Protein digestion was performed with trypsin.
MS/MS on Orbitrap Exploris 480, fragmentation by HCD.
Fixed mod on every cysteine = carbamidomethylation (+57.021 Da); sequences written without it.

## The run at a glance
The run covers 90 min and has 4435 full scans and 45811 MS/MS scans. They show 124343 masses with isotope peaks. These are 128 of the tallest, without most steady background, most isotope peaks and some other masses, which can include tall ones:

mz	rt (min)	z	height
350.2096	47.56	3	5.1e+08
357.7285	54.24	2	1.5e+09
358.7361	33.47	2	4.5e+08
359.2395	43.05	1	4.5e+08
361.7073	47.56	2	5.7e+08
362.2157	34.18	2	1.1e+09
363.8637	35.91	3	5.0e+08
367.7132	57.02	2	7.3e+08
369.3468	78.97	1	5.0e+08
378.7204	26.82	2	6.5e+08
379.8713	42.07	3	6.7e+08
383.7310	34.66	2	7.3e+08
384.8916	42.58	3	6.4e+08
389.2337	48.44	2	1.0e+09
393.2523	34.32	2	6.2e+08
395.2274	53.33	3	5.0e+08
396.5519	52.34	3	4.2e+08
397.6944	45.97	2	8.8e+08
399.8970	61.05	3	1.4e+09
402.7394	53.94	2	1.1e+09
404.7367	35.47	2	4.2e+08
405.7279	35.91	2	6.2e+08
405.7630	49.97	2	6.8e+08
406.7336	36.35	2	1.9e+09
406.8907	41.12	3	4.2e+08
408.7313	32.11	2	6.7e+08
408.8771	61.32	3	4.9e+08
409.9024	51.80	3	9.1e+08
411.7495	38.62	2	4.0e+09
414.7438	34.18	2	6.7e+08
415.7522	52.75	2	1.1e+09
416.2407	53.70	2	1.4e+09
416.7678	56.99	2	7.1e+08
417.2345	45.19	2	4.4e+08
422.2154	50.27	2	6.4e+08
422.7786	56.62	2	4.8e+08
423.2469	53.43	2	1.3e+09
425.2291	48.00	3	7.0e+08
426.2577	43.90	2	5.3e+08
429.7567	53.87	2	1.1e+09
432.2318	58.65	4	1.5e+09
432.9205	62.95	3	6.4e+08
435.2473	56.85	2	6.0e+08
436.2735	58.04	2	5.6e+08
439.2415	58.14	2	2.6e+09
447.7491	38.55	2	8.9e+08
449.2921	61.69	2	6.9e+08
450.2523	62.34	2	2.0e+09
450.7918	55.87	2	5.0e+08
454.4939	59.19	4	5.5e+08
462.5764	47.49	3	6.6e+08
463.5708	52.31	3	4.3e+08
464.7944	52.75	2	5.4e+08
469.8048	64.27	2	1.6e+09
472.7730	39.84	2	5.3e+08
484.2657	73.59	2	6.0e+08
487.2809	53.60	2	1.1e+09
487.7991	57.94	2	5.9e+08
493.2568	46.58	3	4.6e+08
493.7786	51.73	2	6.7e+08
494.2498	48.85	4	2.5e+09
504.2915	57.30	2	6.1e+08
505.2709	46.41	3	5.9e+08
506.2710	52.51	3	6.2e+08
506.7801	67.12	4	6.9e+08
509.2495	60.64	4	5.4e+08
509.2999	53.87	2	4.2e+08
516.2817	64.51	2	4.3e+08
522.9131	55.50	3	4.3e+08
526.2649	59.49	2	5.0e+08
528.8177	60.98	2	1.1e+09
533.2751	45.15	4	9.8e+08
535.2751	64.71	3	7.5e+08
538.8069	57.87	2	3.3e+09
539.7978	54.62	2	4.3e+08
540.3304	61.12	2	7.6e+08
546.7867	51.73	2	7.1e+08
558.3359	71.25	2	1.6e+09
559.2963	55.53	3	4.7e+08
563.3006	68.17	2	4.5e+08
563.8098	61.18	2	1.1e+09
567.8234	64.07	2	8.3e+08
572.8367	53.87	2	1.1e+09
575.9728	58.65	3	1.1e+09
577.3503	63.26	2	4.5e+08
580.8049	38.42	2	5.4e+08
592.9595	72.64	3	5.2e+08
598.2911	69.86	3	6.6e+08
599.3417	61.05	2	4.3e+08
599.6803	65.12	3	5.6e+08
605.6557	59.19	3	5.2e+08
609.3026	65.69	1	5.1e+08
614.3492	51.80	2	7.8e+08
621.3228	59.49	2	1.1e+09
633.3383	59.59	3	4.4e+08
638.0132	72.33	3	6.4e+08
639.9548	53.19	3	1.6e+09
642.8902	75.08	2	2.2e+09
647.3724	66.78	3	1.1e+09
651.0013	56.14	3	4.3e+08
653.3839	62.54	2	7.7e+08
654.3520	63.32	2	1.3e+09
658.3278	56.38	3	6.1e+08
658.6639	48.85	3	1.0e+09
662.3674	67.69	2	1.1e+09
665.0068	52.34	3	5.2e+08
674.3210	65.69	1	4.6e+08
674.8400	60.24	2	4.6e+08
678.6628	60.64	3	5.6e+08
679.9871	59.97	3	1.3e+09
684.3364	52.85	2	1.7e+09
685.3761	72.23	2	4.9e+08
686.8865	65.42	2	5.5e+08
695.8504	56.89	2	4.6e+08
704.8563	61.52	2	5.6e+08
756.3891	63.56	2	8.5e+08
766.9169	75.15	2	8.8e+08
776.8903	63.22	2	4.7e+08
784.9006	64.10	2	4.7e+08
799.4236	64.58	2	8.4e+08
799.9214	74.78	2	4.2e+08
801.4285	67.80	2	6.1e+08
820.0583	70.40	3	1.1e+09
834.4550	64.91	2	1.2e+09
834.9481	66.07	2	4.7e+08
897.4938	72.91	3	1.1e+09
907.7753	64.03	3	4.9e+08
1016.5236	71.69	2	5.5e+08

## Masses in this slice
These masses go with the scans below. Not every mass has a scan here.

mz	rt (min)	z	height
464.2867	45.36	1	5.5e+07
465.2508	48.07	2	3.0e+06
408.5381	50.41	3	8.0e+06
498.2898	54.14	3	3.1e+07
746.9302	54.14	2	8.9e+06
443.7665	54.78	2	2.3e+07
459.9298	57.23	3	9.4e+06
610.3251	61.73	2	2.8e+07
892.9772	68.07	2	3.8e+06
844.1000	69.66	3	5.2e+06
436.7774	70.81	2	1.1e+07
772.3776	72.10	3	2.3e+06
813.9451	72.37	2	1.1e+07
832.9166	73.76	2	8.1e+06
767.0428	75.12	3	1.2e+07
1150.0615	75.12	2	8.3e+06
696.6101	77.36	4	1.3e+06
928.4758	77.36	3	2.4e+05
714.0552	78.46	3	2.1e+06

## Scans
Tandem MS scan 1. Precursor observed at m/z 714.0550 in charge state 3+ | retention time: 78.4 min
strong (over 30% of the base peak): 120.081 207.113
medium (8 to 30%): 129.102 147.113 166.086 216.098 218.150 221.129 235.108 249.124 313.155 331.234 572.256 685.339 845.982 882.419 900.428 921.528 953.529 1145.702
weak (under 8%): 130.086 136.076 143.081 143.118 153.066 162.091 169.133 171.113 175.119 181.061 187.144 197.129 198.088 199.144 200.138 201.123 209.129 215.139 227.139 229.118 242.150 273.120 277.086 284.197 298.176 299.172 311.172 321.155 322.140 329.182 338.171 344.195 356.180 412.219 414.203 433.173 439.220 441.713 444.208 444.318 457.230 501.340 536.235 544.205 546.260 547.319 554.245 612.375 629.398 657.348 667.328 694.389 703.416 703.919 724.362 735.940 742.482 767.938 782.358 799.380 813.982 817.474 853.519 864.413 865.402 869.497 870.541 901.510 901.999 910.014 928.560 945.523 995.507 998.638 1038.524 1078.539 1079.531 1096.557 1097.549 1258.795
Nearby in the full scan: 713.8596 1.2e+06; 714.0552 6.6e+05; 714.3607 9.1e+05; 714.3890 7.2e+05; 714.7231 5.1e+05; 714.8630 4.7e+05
Peptide call: SFSQGVEM(ox)IFKQLQGILAK, very strong
Annotated peaks: Imm-F 120.081, y1-H2O 129.102, y1-NH3 130.086, int GI-CO 143.118, y1 147.113, int GI 171.113, int SQ-H2O 198.088, y2-H2O 200.138, y2-NH3 201.123, a2 207.113, int SQ 216.098, y2 218.150, int VE 229.118, b2 235.108, int QL 242.150, int SQG 273.120, int EM(ox) 277.086, int GIL 284.197, int LQG 299.172, b3 322.140, y3 331.234, b4-NH3 433.173, y4 444.318, y5 501.340, y6-NH3 612.375, y6 629.398, y12++ 703.416, y12++ isotope 703.919, y13-CH4SO++ 735.940, y7 742.482, y13++ 767.938, y15-CH4SO++ 813.982, y14++ 817.474, y15++ 845.982, y8-NH3 853.519, y8 870.541, y16++ 910.014, y17-CH4SO++ 921.528, y17++ 953.529, y9 998.638, y10 1145.702, y11 1258.795

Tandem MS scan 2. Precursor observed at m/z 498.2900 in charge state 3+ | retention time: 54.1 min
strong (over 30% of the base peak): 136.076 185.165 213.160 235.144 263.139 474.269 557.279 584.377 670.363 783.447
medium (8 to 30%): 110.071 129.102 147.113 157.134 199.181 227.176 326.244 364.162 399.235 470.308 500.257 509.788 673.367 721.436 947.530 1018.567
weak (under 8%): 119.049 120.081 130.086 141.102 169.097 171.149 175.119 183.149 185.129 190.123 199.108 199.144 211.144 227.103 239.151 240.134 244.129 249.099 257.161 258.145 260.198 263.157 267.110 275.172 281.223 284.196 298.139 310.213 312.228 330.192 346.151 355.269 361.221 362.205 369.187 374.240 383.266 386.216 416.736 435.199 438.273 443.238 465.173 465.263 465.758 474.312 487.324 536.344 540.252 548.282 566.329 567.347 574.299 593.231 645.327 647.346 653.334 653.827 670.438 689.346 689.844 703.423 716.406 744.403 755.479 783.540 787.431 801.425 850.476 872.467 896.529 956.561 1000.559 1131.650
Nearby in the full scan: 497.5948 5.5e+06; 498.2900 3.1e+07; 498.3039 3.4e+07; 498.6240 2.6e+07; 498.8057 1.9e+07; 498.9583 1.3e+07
Peptide call: YVVLAPEHPLVQK, very strong
Annotated peaks: Imm-H 110.071, y1-H2O 129.102, y1-NH3 130.086, Imm-Y 136.076, int AP-CO 141.102, y1 147.113, int LA-CO 157.134, int AP 169.097, int VV-CO 171.149, int PL-CO 183.149, int LA 185.129, int VL-CO 185.165, int PE-CO 199.108, int VV 199.144, int PL 211.144, int VL 213.160, int PE 227.103, a2 235.144, int EH-H2O 249.099, y2-H2O 257.161, y2-NH3 258.145, b2 263.139, int EH 267.110, y2 275.172, int VLA 284.196, int APE 298.139, int PLV 310.213, int VVL 312.228, int PEH-H2O 346.151, y6++ 361.221, b3 362.205, int PEH 364.162, y3 374.240, int VVLA 383.266, y7-H2O++ 416.736, int APEH 435.199, int PLVQ 438.273, y8-H2O++ 465.263, y8-NH3++ 465.758, y8++ 474.269, y4 487.324, y9++ 509.788, y10++ 566.329, y5-NH3 567.347, int PEHPL 574.299, y5 584.377, int PEHPLV 673.367, y6 721.436, y7 850.476, y8 947.530, y9-H2O 1000.559, y9 1018.567, y10 1131.650

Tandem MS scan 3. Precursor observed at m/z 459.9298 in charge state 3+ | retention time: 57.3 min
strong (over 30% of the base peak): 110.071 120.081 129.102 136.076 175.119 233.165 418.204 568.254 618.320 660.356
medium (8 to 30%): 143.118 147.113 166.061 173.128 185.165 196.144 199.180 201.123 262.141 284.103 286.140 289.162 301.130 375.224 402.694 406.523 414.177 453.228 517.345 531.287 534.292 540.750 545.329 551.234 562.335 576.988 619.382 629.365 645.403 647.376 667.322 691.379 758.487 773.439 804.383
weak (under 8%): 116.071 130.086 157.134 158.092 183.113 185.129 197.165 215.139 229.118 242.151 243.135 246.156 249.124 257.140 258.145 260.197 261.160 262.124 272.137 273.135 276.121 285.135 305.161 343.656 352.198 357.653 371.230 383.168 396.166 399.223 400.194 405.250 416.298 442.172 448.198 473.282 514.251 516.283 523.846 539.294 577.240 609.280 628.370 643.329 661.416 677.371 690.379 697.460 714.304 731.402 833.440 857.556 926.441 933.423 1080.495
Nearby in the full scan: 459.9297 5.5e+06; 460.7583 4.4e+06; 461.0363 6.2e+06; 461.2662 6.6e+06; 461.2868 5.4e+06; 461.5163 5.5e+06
Peptide call: KYIELISIENR, very strong
Annotated peaks: Imm-Y 136.076, y1-NH3 158.092, y1 175.119, y4-H2O++ 257.140, y2-NH3 272.137, y2 289.162, y3-H2O 400.194, b3 405.250, y3 418.204, b4-H2O 516.283, y4 531.287, b4 534.292, y5 618.320, a5 619.382, b5-H2O 629.365, b5 647.376, y6 731.402

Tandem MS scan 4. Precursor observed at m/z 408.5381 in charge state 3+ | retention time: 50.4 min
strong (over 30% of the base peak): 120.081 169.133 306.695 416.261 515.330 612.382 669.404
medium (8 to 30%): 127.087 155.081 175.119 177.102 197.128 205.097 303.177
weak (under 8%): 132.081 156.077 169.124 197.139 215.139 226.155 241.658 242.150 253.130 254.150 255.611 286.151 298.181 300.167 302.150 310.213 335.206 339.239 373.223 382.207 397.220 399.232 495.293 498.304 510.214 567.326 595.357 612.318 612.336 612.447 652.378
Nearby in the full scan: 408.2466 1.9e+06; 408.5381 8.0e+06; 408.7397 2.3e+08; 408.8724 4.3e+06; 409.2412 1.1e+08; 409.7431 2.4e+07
Peptide call: KGNPIGFPCPH, weak
Annotated peaks: Imm-F 120.081, y1 156.077, y2 253.130, y4++ 255.611, b3 300.167, b4 397.220, y4 510.214, b6 567.326

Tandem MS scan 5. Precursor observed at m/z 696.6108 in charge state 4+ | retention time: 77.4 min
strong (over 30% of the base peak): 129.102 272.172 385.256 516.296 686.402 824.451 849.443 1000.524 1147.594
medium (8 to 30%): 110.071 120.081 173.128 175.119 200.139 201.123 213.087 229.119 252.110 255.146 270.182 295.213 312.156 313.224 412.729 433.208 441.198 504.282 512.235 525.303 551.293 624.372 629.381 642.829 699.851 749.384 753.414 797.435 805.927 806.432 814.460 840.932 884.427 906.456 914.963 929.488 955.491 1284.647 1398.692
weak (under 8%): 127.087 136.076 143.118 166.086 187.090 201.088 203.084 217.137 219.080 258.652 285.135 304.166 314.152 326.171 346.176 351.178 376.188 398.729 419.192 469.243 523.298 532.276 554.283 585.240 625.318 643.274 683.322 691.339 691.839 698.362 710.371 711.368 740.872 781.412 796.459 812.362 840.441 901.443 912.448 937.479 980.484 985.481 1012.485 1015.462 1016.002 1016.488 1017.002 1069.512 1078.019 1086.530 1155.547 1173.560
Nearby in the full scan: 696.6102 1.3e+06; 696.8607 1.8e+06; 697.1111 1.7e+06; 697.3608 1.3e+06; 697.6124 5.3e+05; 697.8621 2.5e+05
Peptide call: AKLPDVEAMMSLVNHFADQGLMLPR, strong
Annotated peaks: Imm-H 110.071, Imm-F 120.081, int SL-CO 173.128, y1 175.119, b2 200.139, int EA 201.088, int SL 201.123, int AM 203.084, int PD 213.087, int MS 219.080, int VE 229.119, int NH 252.110, y2-NH3 255.146, y4++ 258.652, y2 272.172, int HF 285.135, b3-H2O 295.213, int PDV 312.156, b3 313.224, int LPD 326.171, int VNH 351.178, y3 385.256, b8++ 412.729, int PDVE 441.198, b9-H2O++ 469.243, int PDVEA 512.235, y4 516.296, b5 525.303, b6 624.372, y5 629.381, y11++ 642.829, int PDVEAM 643.274, y6 686.402, y12-NH3++ 691.339, y12-NH3++ isotope 691.839, y12++ 699.851, y13-NH3++ 740.872, y13++ 749.384, b7 753.414, a8 796.459, y7-NH3 797.435, y14++ 805.927, y14++ isotope 806.432, y7 814.460, b8 824.451, y15-H2O++ 840.441, y15-NH3++ 840.932, y15++ 849.443, y16-NH3++ 906.456, y16++ 914.963, y8 929.488, b9-H2O 937.479, b9 955.491, y17++ 980.484, b18++ 985.481, y9 1000.524, y18++ 1016.002, b10-NH3 1069.512, b20++ 1078.019, b10 1086.530, y10 1147.594, b11-H2O 1155.547, b11 1173.560, y11 1284.647, y12 1398.692

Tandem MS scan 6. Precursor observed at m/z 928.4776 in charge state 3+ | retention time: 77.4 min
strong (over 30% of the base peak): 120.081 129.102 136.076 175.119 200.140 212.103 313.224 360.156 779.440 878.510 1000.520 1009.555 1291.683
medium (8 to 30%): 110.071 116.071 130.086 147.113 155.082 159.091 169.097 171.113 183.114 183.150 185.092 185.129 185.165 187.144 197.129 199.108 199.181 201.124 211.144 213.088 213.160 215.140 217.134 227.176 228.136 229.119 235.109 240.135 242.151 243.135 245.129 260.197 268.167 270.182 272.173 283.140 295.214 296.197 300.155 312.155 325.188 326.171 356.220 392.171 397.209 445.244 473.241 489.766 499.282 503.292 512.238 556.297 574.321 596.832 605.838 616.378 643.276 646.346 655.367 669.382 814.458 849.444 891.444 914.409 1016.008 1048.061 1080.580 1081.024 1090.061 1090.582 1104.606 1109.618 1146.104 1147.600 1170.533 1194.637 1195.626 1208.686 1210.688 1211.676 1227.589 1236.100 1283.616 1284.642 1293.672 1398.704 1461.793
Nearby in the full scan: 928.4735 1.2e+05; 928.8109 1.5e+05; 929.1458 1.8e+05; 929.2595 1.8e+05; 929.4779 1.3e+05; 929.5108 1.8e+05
The same neutral mass as scan 5, at another charge and at about the same time. The peaks in common include scan 5's y2, y7, y9, y10, y11, y12, y15++ and y18++.
Peptide call: AKLPDVEAMMSLVNHFADQGLMLPR, strong
Annotated peaks: Imm-H 110.071, Imm-F 120.081, y1 175.119, b2-NH3 183.114, b4-NH3++ 197.129, b2 200.140, y2 272.173, b3-H2O 295.214, b3-NH3 296.197, int VEA 300.155, int PDV 312.155, b3 313.224, int LPD 326.171, int PDVEA 512.238, int PDVEAM 643.276, y6-NH3 669.382, y7 814.458, y15++ 849.444, y9 1000.520, y18++ 1016.008, y10 1147.600, y22-NH3++ 1227.589, y22++ 1236.100, y23-H2O++ 1283.616, y11 1284.642, y12 1398.704

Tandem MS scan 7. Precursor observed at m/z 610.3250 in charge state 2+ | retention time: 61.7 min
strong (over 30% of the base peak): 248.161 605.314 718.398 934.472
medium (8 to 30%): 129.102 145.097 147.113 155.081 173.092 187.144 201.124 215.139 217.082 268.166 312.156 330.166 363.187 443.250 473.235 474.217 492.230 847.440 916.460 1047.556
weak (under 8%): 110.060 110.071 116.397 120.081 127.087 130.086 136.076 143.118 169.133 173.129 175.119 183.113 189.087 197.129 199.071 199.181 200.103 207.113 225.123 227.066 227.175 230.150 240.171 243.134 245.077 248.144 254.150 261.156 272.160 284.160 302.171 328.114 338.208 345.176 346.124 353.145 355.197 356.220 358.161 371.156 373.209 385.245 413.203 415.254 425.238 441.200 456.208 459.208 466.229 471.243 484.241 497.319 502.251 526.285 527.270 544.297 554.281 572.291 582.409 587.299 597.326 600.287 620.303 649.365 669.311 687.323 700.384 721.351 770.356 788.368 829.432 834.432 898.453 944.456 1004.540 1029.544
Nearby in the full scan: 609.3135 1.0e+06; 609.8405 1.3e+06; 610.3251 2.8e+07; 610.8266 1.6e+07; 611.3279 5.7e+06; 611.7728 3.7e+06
Peptide call: ATISELLEDTK, very strong
Annotated peaks: y1-H2O 129.102, y1-NH3 130.086, a2 145.097, y1 147.113, b2-H2O 155.081, b2 173.092, int IS-CO 173.129, int IS-H2O 183.113, int TI-CO 187.144, int SE-CO 189.087, int TI-H2O 197.129, int SE-H2O 199.071, int LL-CO 199.181, int IS 201.124, int TI 215.139, int SE 217.082, int EL-H2O 225.123, int ED-H2O 227.066, int LL 227.175, y2-H2O 230.150, int EL 243.134, int ED 245.077, y2 248.161, b3-H2O 268.166, int TIS-H2O 284.160, int TIS 302.171, int ISE-H2O 312.156, int EDT-H2O 328.114, int ISE 330.166, int ELL-H2O 338.208, y3-H2O 345.176, int EDT 346.124, b4-H2O 355.197, int ELL 356.220, int LED 358.161, y3 363.187, b4 373.209, int ISEL 443.250, int LEDT 459.208, int LLED 471.243, y4-H2O 474.217, b5-H2O 484.241, y4 492.230, b5 502.251, y5-H2O 587.299, b6-H2O 597.326, y5 605.314, y6-H2O 700.384, y6 718.398, y7-H2O 829.432, y7 847.440, y8-H2O 916.460, y8 934.472, y9-H2O 1029.544, y9 1047.556

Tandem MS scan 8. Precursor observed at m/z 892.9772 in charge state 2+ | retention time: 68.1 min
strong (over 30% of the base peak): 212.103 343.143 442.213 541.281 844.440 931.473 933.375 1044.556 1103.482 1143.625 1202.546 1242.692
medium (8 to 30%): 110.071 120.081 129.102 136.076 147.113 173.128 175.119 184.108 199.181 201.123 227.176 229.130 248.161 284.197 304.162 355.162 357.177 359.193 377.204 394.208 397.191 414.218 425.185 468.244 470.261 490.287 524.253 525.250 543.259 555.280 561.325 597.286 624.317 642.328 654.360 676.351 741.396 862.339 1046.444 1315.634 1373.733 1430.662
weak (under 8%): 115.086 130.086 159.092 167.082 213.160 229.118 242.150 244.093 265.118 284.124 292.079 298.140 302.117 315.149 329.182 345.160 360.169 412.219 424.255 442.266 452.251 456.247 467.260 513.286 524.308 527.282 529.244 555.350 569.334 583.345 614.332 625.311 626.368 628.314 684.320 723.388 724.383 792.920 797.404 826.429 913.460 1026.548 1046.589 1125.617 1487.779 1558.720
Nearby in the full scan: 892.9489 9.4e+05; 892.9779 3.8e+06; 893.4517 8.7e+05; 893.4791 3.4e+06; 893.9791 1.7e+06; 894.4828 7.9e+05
Peptide call: SLPNMVVLSPADAIETK, very strong
Annotated peaks: y1-H2O 129.102, y1-NH3 130.086, y1 147.113, a2 173.128, int PN-CO 184.108, b2 201.123, int PN 212.103, int VL 213.160, y2 248.161, int PAD 284.124, int PNM 343.143, int NMV 345.160, int PADA 355.162, y3-H2O 359.193, y3 377.204, b4-H2O 394.208, b4 412.219, int PNMV 442.213, int PADAI 468.244, y4 490.287, b5-H2O 525.250, int PNMVV 541.281, b5 543.259, y5 561.325, int PADAIE 597.286, a6 614.332, b6-H2O 624.317, b6 642.328, int PNMVVL 654.360, y6 676.351, b7-H2O 723.388, b7 741.396, y15++ 792.920, y8-H2O 826.429, y8 844.440, y9-H2O 913.460, y9 931.473, y10-H2O 1026.548, y10 1044.556, y11-H2O 1125.617, y11 1143.625, y12 1242.692, y13 1373.733, y14 1487.779

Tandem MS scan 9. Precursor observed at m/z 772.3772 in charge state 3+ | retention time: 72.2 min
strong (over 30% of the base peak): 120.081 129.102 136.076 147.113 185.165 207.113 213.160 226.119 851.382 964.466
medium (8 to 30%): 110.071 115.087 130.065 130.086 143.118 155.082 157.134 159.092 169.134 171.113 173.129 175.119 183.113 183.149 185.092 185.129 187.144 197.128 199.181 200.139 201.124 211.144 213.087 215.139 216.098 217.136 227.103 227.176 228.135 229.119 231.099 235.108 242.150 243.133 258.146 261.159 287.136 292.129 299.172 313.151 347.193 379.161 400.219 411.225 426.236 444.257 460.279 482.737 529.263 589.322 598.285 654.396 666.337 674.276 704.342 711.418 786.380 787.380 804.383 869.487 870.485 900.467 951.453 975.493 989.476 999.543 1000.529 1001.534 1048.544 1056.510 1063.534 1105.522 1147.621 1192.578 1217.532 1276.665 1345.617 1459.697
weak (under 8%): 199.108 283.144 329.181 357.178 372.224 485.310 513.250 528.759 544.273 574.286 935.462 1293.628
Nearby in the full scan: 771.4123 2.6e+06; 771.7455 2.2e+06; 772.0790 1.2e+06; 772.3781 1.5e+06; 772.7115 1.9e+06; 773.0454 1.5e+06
Peptide call: AYGSPQSLFATEVLM(ox)DELAEK, very strong
Annotated peaks: Imm-F 120.081, y1-H2O 129.102, y1-NH3 130.086, Imm-Y 136.076, y1 147.113, a2 207.113, b2 235.108, y2-H2O 258.146, b3 292.129, int SPQ 313.151, y3-H2O 329.181, y3 347.193, b4 379.161, int PQSL 426.236, y4 460.279, y8++ 482.737, y5 589.322, b7-NH3 674.276, y6 704.342, b8-H2O 786.380, y7-CH4SO 787.380, b8 804.383, y7 851.382, y8-CH4SO 900.467, b9 951.453, y8 964.466, y9-CH4SO 999.543, y9 1063.534, b11-H2O 1105.522, y10 1192.578, y11 1293.628

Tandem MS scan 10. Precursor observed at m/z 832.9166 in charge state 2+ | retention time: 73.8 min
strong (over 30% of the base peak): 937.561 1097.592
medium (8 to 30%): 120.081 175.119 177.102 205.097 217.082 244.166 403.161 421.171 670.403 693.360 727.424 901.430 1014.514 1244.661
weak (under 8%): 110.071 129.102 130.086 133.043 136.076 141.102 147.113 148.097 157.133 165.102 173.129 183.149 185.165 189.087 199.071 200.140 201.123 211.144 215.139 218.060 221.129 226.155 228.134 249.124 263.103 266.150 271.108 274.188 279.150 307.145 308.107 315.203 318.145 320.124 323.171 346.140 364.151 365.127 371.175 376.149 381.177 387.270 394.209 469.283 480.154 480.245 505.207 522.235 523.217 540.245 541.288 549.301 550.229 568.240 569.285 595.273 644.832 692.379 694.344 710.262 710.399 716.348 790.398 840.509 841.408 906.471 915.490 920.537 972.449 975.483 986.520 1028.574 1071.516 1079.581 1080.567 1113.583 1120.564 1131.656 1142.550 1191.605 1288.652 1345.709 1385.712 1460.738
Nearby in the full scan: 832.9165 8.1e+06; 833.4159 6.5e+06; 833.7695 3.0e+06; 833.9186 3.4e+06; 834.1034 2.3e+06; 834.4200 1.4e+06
Peptide call: GFDTFCPIGPWIVR, very strong
Annotated peaks: Imm-F 120.081, Imm-C(cam) 133.043, y1 175.119, a2 177.102, int PI-CO 183.149, int DT-CO 189.087, int DT-H2O 199.071, b2 205.097, int PI 211.144, int DT 217.082, int TF-CO 221.129, int TF 249.124, int FD 263.103, y2 274.188, int FC 308.107, b3 320.124, int FDT-H2O 346.140, int FDT 364.151, int CPI 371.175, y3 387.270, b4-H2O 403.161, b4 421.171, y8++ 469.283, a5 540.245, y9++ 549.301, b5-H2O 550.229, b5 568.240, y5 670.403, b6-H2O 710.262, y6-NH3 710.399, y6 727.424, y7 840.509, y8-NH3 920.537, y8 937.561, y9-NH3 1080.567, y9 1097.592, y10 1244.661, y11 1345.709, y12 1460.738

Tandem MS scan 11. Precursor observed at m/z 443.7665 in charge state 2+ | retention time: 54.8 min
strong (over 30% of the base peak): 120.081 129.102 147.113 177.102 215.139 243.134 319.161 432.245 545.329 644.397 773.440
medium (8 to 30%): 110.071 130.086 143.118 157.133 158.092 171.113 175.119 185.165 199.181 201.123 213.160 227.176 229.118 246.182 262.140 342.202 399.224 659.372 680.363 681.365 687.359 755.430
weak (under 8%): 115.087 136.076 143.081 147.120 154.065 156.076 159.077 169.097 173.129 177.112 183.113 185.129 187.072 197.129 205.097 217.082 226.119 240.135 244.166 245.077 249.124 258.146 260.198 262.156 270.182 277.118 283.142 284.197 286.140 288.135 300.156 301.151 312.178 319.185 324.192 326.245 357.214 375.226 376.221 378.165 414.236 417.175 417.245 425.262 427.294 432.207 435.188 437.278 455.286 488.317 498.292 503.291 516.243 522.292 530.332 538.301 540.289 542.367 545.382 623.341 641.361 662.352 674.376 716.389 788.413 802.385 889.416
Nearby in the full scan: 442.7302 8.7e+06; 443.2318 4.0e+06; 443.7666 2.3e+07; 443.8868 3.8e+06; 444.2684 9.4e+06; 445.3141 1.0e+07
Peptide call: IEVLLGDK, very strong
Annotated peaks: y1-H2O 129.102, y1-NH3 130.086, int LG-CO 143.118, y1 147.113, int LG 171.113, int VL-CO 185.165, int LL-CO 199.181, int EV-CO 201.123, int VL 213.160, a2 215.139, int LL 227.176, int EV 229.118, b2 243.134, y2 262.140, int LLG 284.197, int LGD 286.140, y3-H2O 301.151, y3 319.161, b3-H2O 324.192, int VLL 326.245, b3 342.202, int LLGD 399.224, y4-H2O 414.236, a4 427.294, y4 432.245, b4-H2O 437.278, b4 455.286, y5 545.329, y6 644.397, y7-H2O 755.430, y7 773.440

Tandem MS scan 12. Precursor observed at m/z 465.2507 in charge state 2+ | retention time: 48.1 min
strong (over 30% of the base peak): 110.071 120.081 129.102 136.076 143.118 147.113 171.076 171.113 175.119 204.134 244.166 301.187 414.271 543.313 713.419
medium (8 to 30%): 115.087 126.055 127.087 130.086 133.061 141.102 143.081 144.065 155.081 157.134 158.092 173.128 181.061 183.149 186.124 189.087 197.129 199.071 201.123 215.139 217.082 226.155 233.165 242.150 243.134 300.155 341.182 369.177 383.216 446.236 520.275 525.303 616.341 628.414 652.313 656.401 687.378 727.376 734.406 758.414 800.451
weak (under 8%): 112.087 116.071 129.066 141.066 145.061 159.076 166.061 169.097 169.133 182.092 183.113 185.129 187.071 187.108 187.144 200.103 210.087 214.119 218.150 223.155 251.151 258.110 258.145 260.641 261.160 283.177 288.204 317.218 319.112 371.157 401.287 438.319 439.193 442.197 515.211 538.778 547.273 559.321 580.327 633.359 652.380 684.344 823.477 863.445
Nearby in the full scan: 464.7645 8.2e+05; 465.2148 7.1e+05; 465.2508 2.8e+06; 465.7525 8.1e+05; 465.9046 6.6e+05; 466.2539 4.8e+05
Peptide call: ESGLELGPK, very strong
Annotated peaks: y1-H2O 129.102, y1-NH3 130.086, y1 147.113, a2 189.087, b2-H2O 199.071, b2 217.082, y2-H2O 226.155, y2 244.166, int SGL 258.145, y3-H2O 283.177, int GLE 300.155, y3 301.187, b4-H2O 369.177, y4 414.271, y5-H2O 525.303, y5 543.313, y6 656.401, y7 713.419, y8 800.451

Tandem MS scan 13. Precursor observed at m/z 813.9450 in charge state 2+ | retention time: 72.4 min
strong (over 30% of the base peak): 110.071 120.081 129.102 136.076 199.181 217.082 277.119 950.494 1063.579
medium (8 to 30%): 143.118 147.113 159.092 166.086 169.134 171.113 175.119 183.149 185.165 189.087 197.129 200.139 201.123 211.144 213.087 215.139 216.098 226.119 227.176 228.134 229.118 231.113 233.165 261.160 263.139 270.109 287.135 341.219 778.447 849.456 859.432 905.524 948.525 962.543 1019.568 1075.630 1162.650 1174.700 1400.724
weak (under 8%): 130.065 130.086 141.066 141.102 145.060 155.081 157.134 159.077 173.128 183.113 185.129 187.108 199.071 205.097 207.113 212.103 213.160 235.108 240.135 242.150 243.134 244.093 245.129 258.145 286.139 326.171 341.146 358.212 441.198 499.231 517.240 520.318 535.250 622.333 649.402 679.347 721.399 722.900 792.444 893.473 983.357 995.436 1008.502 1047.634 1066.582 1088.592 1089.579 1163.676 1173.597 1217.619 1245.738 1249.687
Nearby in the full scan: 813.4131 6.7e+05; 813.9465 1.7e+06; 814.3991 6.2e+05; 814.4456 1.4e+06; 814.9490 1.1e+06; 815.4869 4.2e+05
Peptide call: IINLNSIHGLVASEF, very strong
Annotated peaks: Imm-H 110.071, Imm-F 120.081, y1 166.086, a2 199.181, b2 227.176, int VAS-H2O 240.135, int VAS 258.145, y2-H2O 277.119, b3 341.219, b14-NH3++ 722.900, y8 859.432, b8 905.524, b9 962.543, a10 1047.634, b10 1075.630, y11 1173.597, b11 1174.700, b12 1245.738, y13 1400.724

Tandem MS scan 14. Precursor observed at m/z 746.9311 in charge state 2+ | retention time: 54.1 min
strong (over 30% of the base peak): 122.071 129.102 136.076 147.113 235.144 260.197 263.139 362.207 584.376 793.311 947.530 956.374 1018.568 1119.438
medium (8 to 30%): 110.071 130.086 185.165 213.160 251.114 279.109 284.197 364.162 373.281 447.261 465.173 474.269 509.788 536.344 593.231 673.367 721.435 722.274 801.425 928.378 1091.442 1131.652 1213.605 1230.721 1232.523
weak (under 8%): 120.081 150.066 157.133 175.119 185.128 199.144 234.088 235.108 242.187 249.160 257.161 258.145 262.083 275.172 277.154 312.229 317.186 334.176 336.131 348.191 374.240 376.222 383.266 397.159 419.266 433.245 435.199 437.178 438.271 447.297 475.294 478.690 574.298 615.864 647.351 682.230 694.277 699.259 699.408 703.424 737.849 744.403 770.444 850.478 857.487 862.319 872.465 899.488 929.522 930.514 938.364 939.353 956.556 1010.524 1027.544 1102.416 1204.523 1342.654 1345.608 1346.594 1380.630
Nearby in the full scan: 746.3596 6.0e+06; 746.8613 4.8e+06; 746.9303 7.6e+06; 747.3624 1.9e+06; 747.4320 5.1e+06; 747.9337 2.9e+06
Same neutral mass as scan 2, in a different charge state and at about the same time. The peaks in common include that scan's y5, y6, y7, y8, y8++, y9, y9++ and y10.
Peptide call: YVVLAPEHPLVQK, very strong
Annotated peaks: Imm-H 110.071, y1-H2O 129.102, y1-NH3 130.086, Imm-Y 136.076, y1 147.113, int LA-CO 157.133, int LA 185.128, int VL-CO 185.165, int VV 199.144, int VL 213.160, a2 235.144, y2-H2O 257.161, y2-NH3 258.145, b2 263.139, y2 275.172, int VLA 284.197, int VVL 312.229, b3 362.207, int PEH 364.162, y3 374.240, int VVLA 383.266, int APEH 435.199, int PLVQ 438.271, a4 447.297, y8++ 474.269, b4 475.294, y9++ 509.788, int PEHPL 574.298, y5 584.376, y11++ 615.864, int PEHPLV 673.367, y6 721.435, y7 850.478, y8-H2O 929.522, y8 947.530, y9 1018.568, y10 1131.652, y11 1230.721

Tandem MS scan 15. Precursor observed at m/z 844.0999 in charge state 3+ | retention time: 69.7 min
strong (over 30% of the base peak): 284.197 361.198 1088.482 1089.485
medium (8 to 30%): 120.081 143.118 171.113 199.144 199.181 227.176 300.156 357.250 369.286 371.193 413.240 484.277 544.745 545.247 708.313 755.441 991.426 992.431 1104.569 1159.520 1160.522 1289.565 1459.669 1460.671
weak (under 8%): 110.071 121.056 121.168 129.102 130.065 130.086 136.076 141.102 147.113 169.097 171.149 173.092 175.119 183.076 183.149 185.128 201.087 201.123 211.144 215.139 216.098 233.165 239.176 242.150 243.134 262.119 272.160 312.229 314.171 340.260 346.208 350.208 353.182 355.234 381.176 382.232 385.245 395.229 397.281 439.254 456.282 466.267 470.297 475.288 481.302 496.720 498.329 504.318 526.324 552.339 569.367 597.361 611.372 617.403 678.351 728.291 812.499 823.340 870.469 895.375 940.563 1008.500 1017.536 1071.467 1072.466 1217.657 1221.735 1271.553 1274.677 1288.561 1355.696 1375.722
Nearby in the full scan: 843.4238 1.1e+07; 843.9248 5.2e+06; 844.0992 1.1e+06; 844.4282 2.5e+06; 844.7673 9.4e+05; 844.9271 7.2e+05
Peptide call: EAFSQGEIVTLPHIDGFVDGTAVK, weak
Annotated peaks: Imm-H 110.071, Imm-F 120.081, y1-H2O 129.102, y1-NH3 130.086, y1 147.113, a2 173.092, b2-H2O 183.076, b2 201.087, y4-NH3++ 201.123, y5 475.288, y13++ 678.351, y10 1008.500, y13 1355.696

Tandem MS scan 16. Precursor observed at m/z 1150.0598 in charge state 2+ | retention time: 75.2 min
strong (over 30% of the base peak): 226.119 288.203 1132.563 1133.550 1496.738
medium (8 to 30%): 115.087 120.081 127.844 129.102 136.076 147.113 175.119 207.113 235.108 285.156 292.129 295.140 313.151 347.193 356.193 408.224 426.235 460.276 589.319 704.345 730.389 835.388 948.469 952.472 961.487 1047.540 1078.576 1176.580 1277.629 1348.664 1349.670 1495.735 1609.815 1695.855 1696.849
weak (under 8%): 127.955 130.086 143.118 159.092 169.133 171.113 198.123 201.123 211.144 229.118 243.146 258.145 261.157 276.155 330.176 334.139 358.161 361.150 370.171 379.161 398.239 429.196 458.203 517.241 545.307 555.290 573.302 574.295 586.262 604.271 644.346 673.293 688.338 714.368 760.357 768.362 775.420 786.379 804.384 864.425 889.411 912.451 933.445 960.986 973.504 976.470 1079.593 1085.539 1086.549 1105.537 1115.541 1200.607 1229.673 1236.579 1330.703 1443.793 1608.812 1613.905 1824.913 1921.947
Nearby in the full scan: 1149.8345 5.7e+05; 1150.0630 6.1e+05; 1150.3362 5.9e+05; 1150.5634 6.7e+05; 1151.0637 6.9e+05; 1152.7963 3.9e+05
Relative to scan 9, the neutral mass is about 16.00 Da lighter. Shared peaks include scan 9's b3, b4, b8, y1, y3, y4, y5 and y6. Shifted by that mass: that scan's y7 to 835.388, y8 to 948.469, y9 to 1047.540, y10 to 1176.580, y11 to 1277.629.
Peptide call: AYGSPQSLFATEVLMDELAEK, very strong
Annotated peaks: Imm-F 120.081, y1-H2O 129.102, y1-NH3 130.086, Imm-Y 136.076, y1 147.113, a2 207.113, b2 235.108, y2-H2O 258.145, y2 276.155, b3 292.129, int SPQ-H2O 295.140, int SPQ 313.151, y3 347.193, int DEL 358.161, b4-H2O 361.150, int GSPQ 370.171, b4 379.161, int PQSL 426.235, int DELA 429.196, b5-H2O 458.203, y4 460.276, int PQSLF 573.302, b6-H2O 586.262, y5 589.319, b6 604.271, b7-H2O 673.293, y6 704.345, b8-H2O 786.379, b8 804.384, y7 835.388, y16++ 912.451, b9-H2O 933.445, y8 948.469, y17-NH3++ 952.472, y17++ 960.986, y17++ isotope 961.487, y9 1047.540, b11-H2O 1105.537, y10 1176.580, y11 1277.629, y12 1348.664, y12 isotope 1349.670, y13 1495.735, y13 isotope 1496.738, y14 1608.812, y14 isotope 1609.815, y15 1695.855, y15 isotope 1696.849

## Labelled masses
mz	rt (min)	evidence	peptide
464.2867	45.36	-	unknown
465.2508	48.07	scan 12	ESGLELGPK
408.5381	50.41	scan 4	KGNPIGFPCPH (uncertain)
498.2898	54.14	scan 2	YVVLAPEHPLVQK
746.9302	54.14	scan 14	YVVLAPEHPLVQK
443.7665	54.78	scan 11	IEVLLGDK
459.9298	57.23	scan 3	KYIELISIENR
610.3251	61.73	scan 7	ATISELLEDTK
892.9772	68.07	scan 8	SLPNMVVLSPADAIETK
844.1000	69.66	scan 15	EAFSQGEIVTLPHIDGFVDGTAVK (uncertain)
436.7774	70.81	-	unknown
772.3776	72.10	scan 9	AYGSPQSLFATEVLM(ox)DELAEK
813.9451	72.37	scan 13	IINLNSIHGLVASEF
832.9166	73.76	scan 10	GFDTFCPIGPWIVR
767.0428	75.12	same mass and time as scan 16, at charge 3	AYGSPQSLFATEVLMDELAEK
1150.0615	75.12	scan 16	AYGSPQSLFATEVLMDELAEK
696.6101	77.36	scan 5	AKLPDVEAMMSLVNHFADQGLMLPR
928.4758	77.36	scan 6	AKLPDVEAMMSLVNHFADQGLMLPR
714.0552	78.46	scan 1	SFSQGVEM(ox)IFKQLQGILAK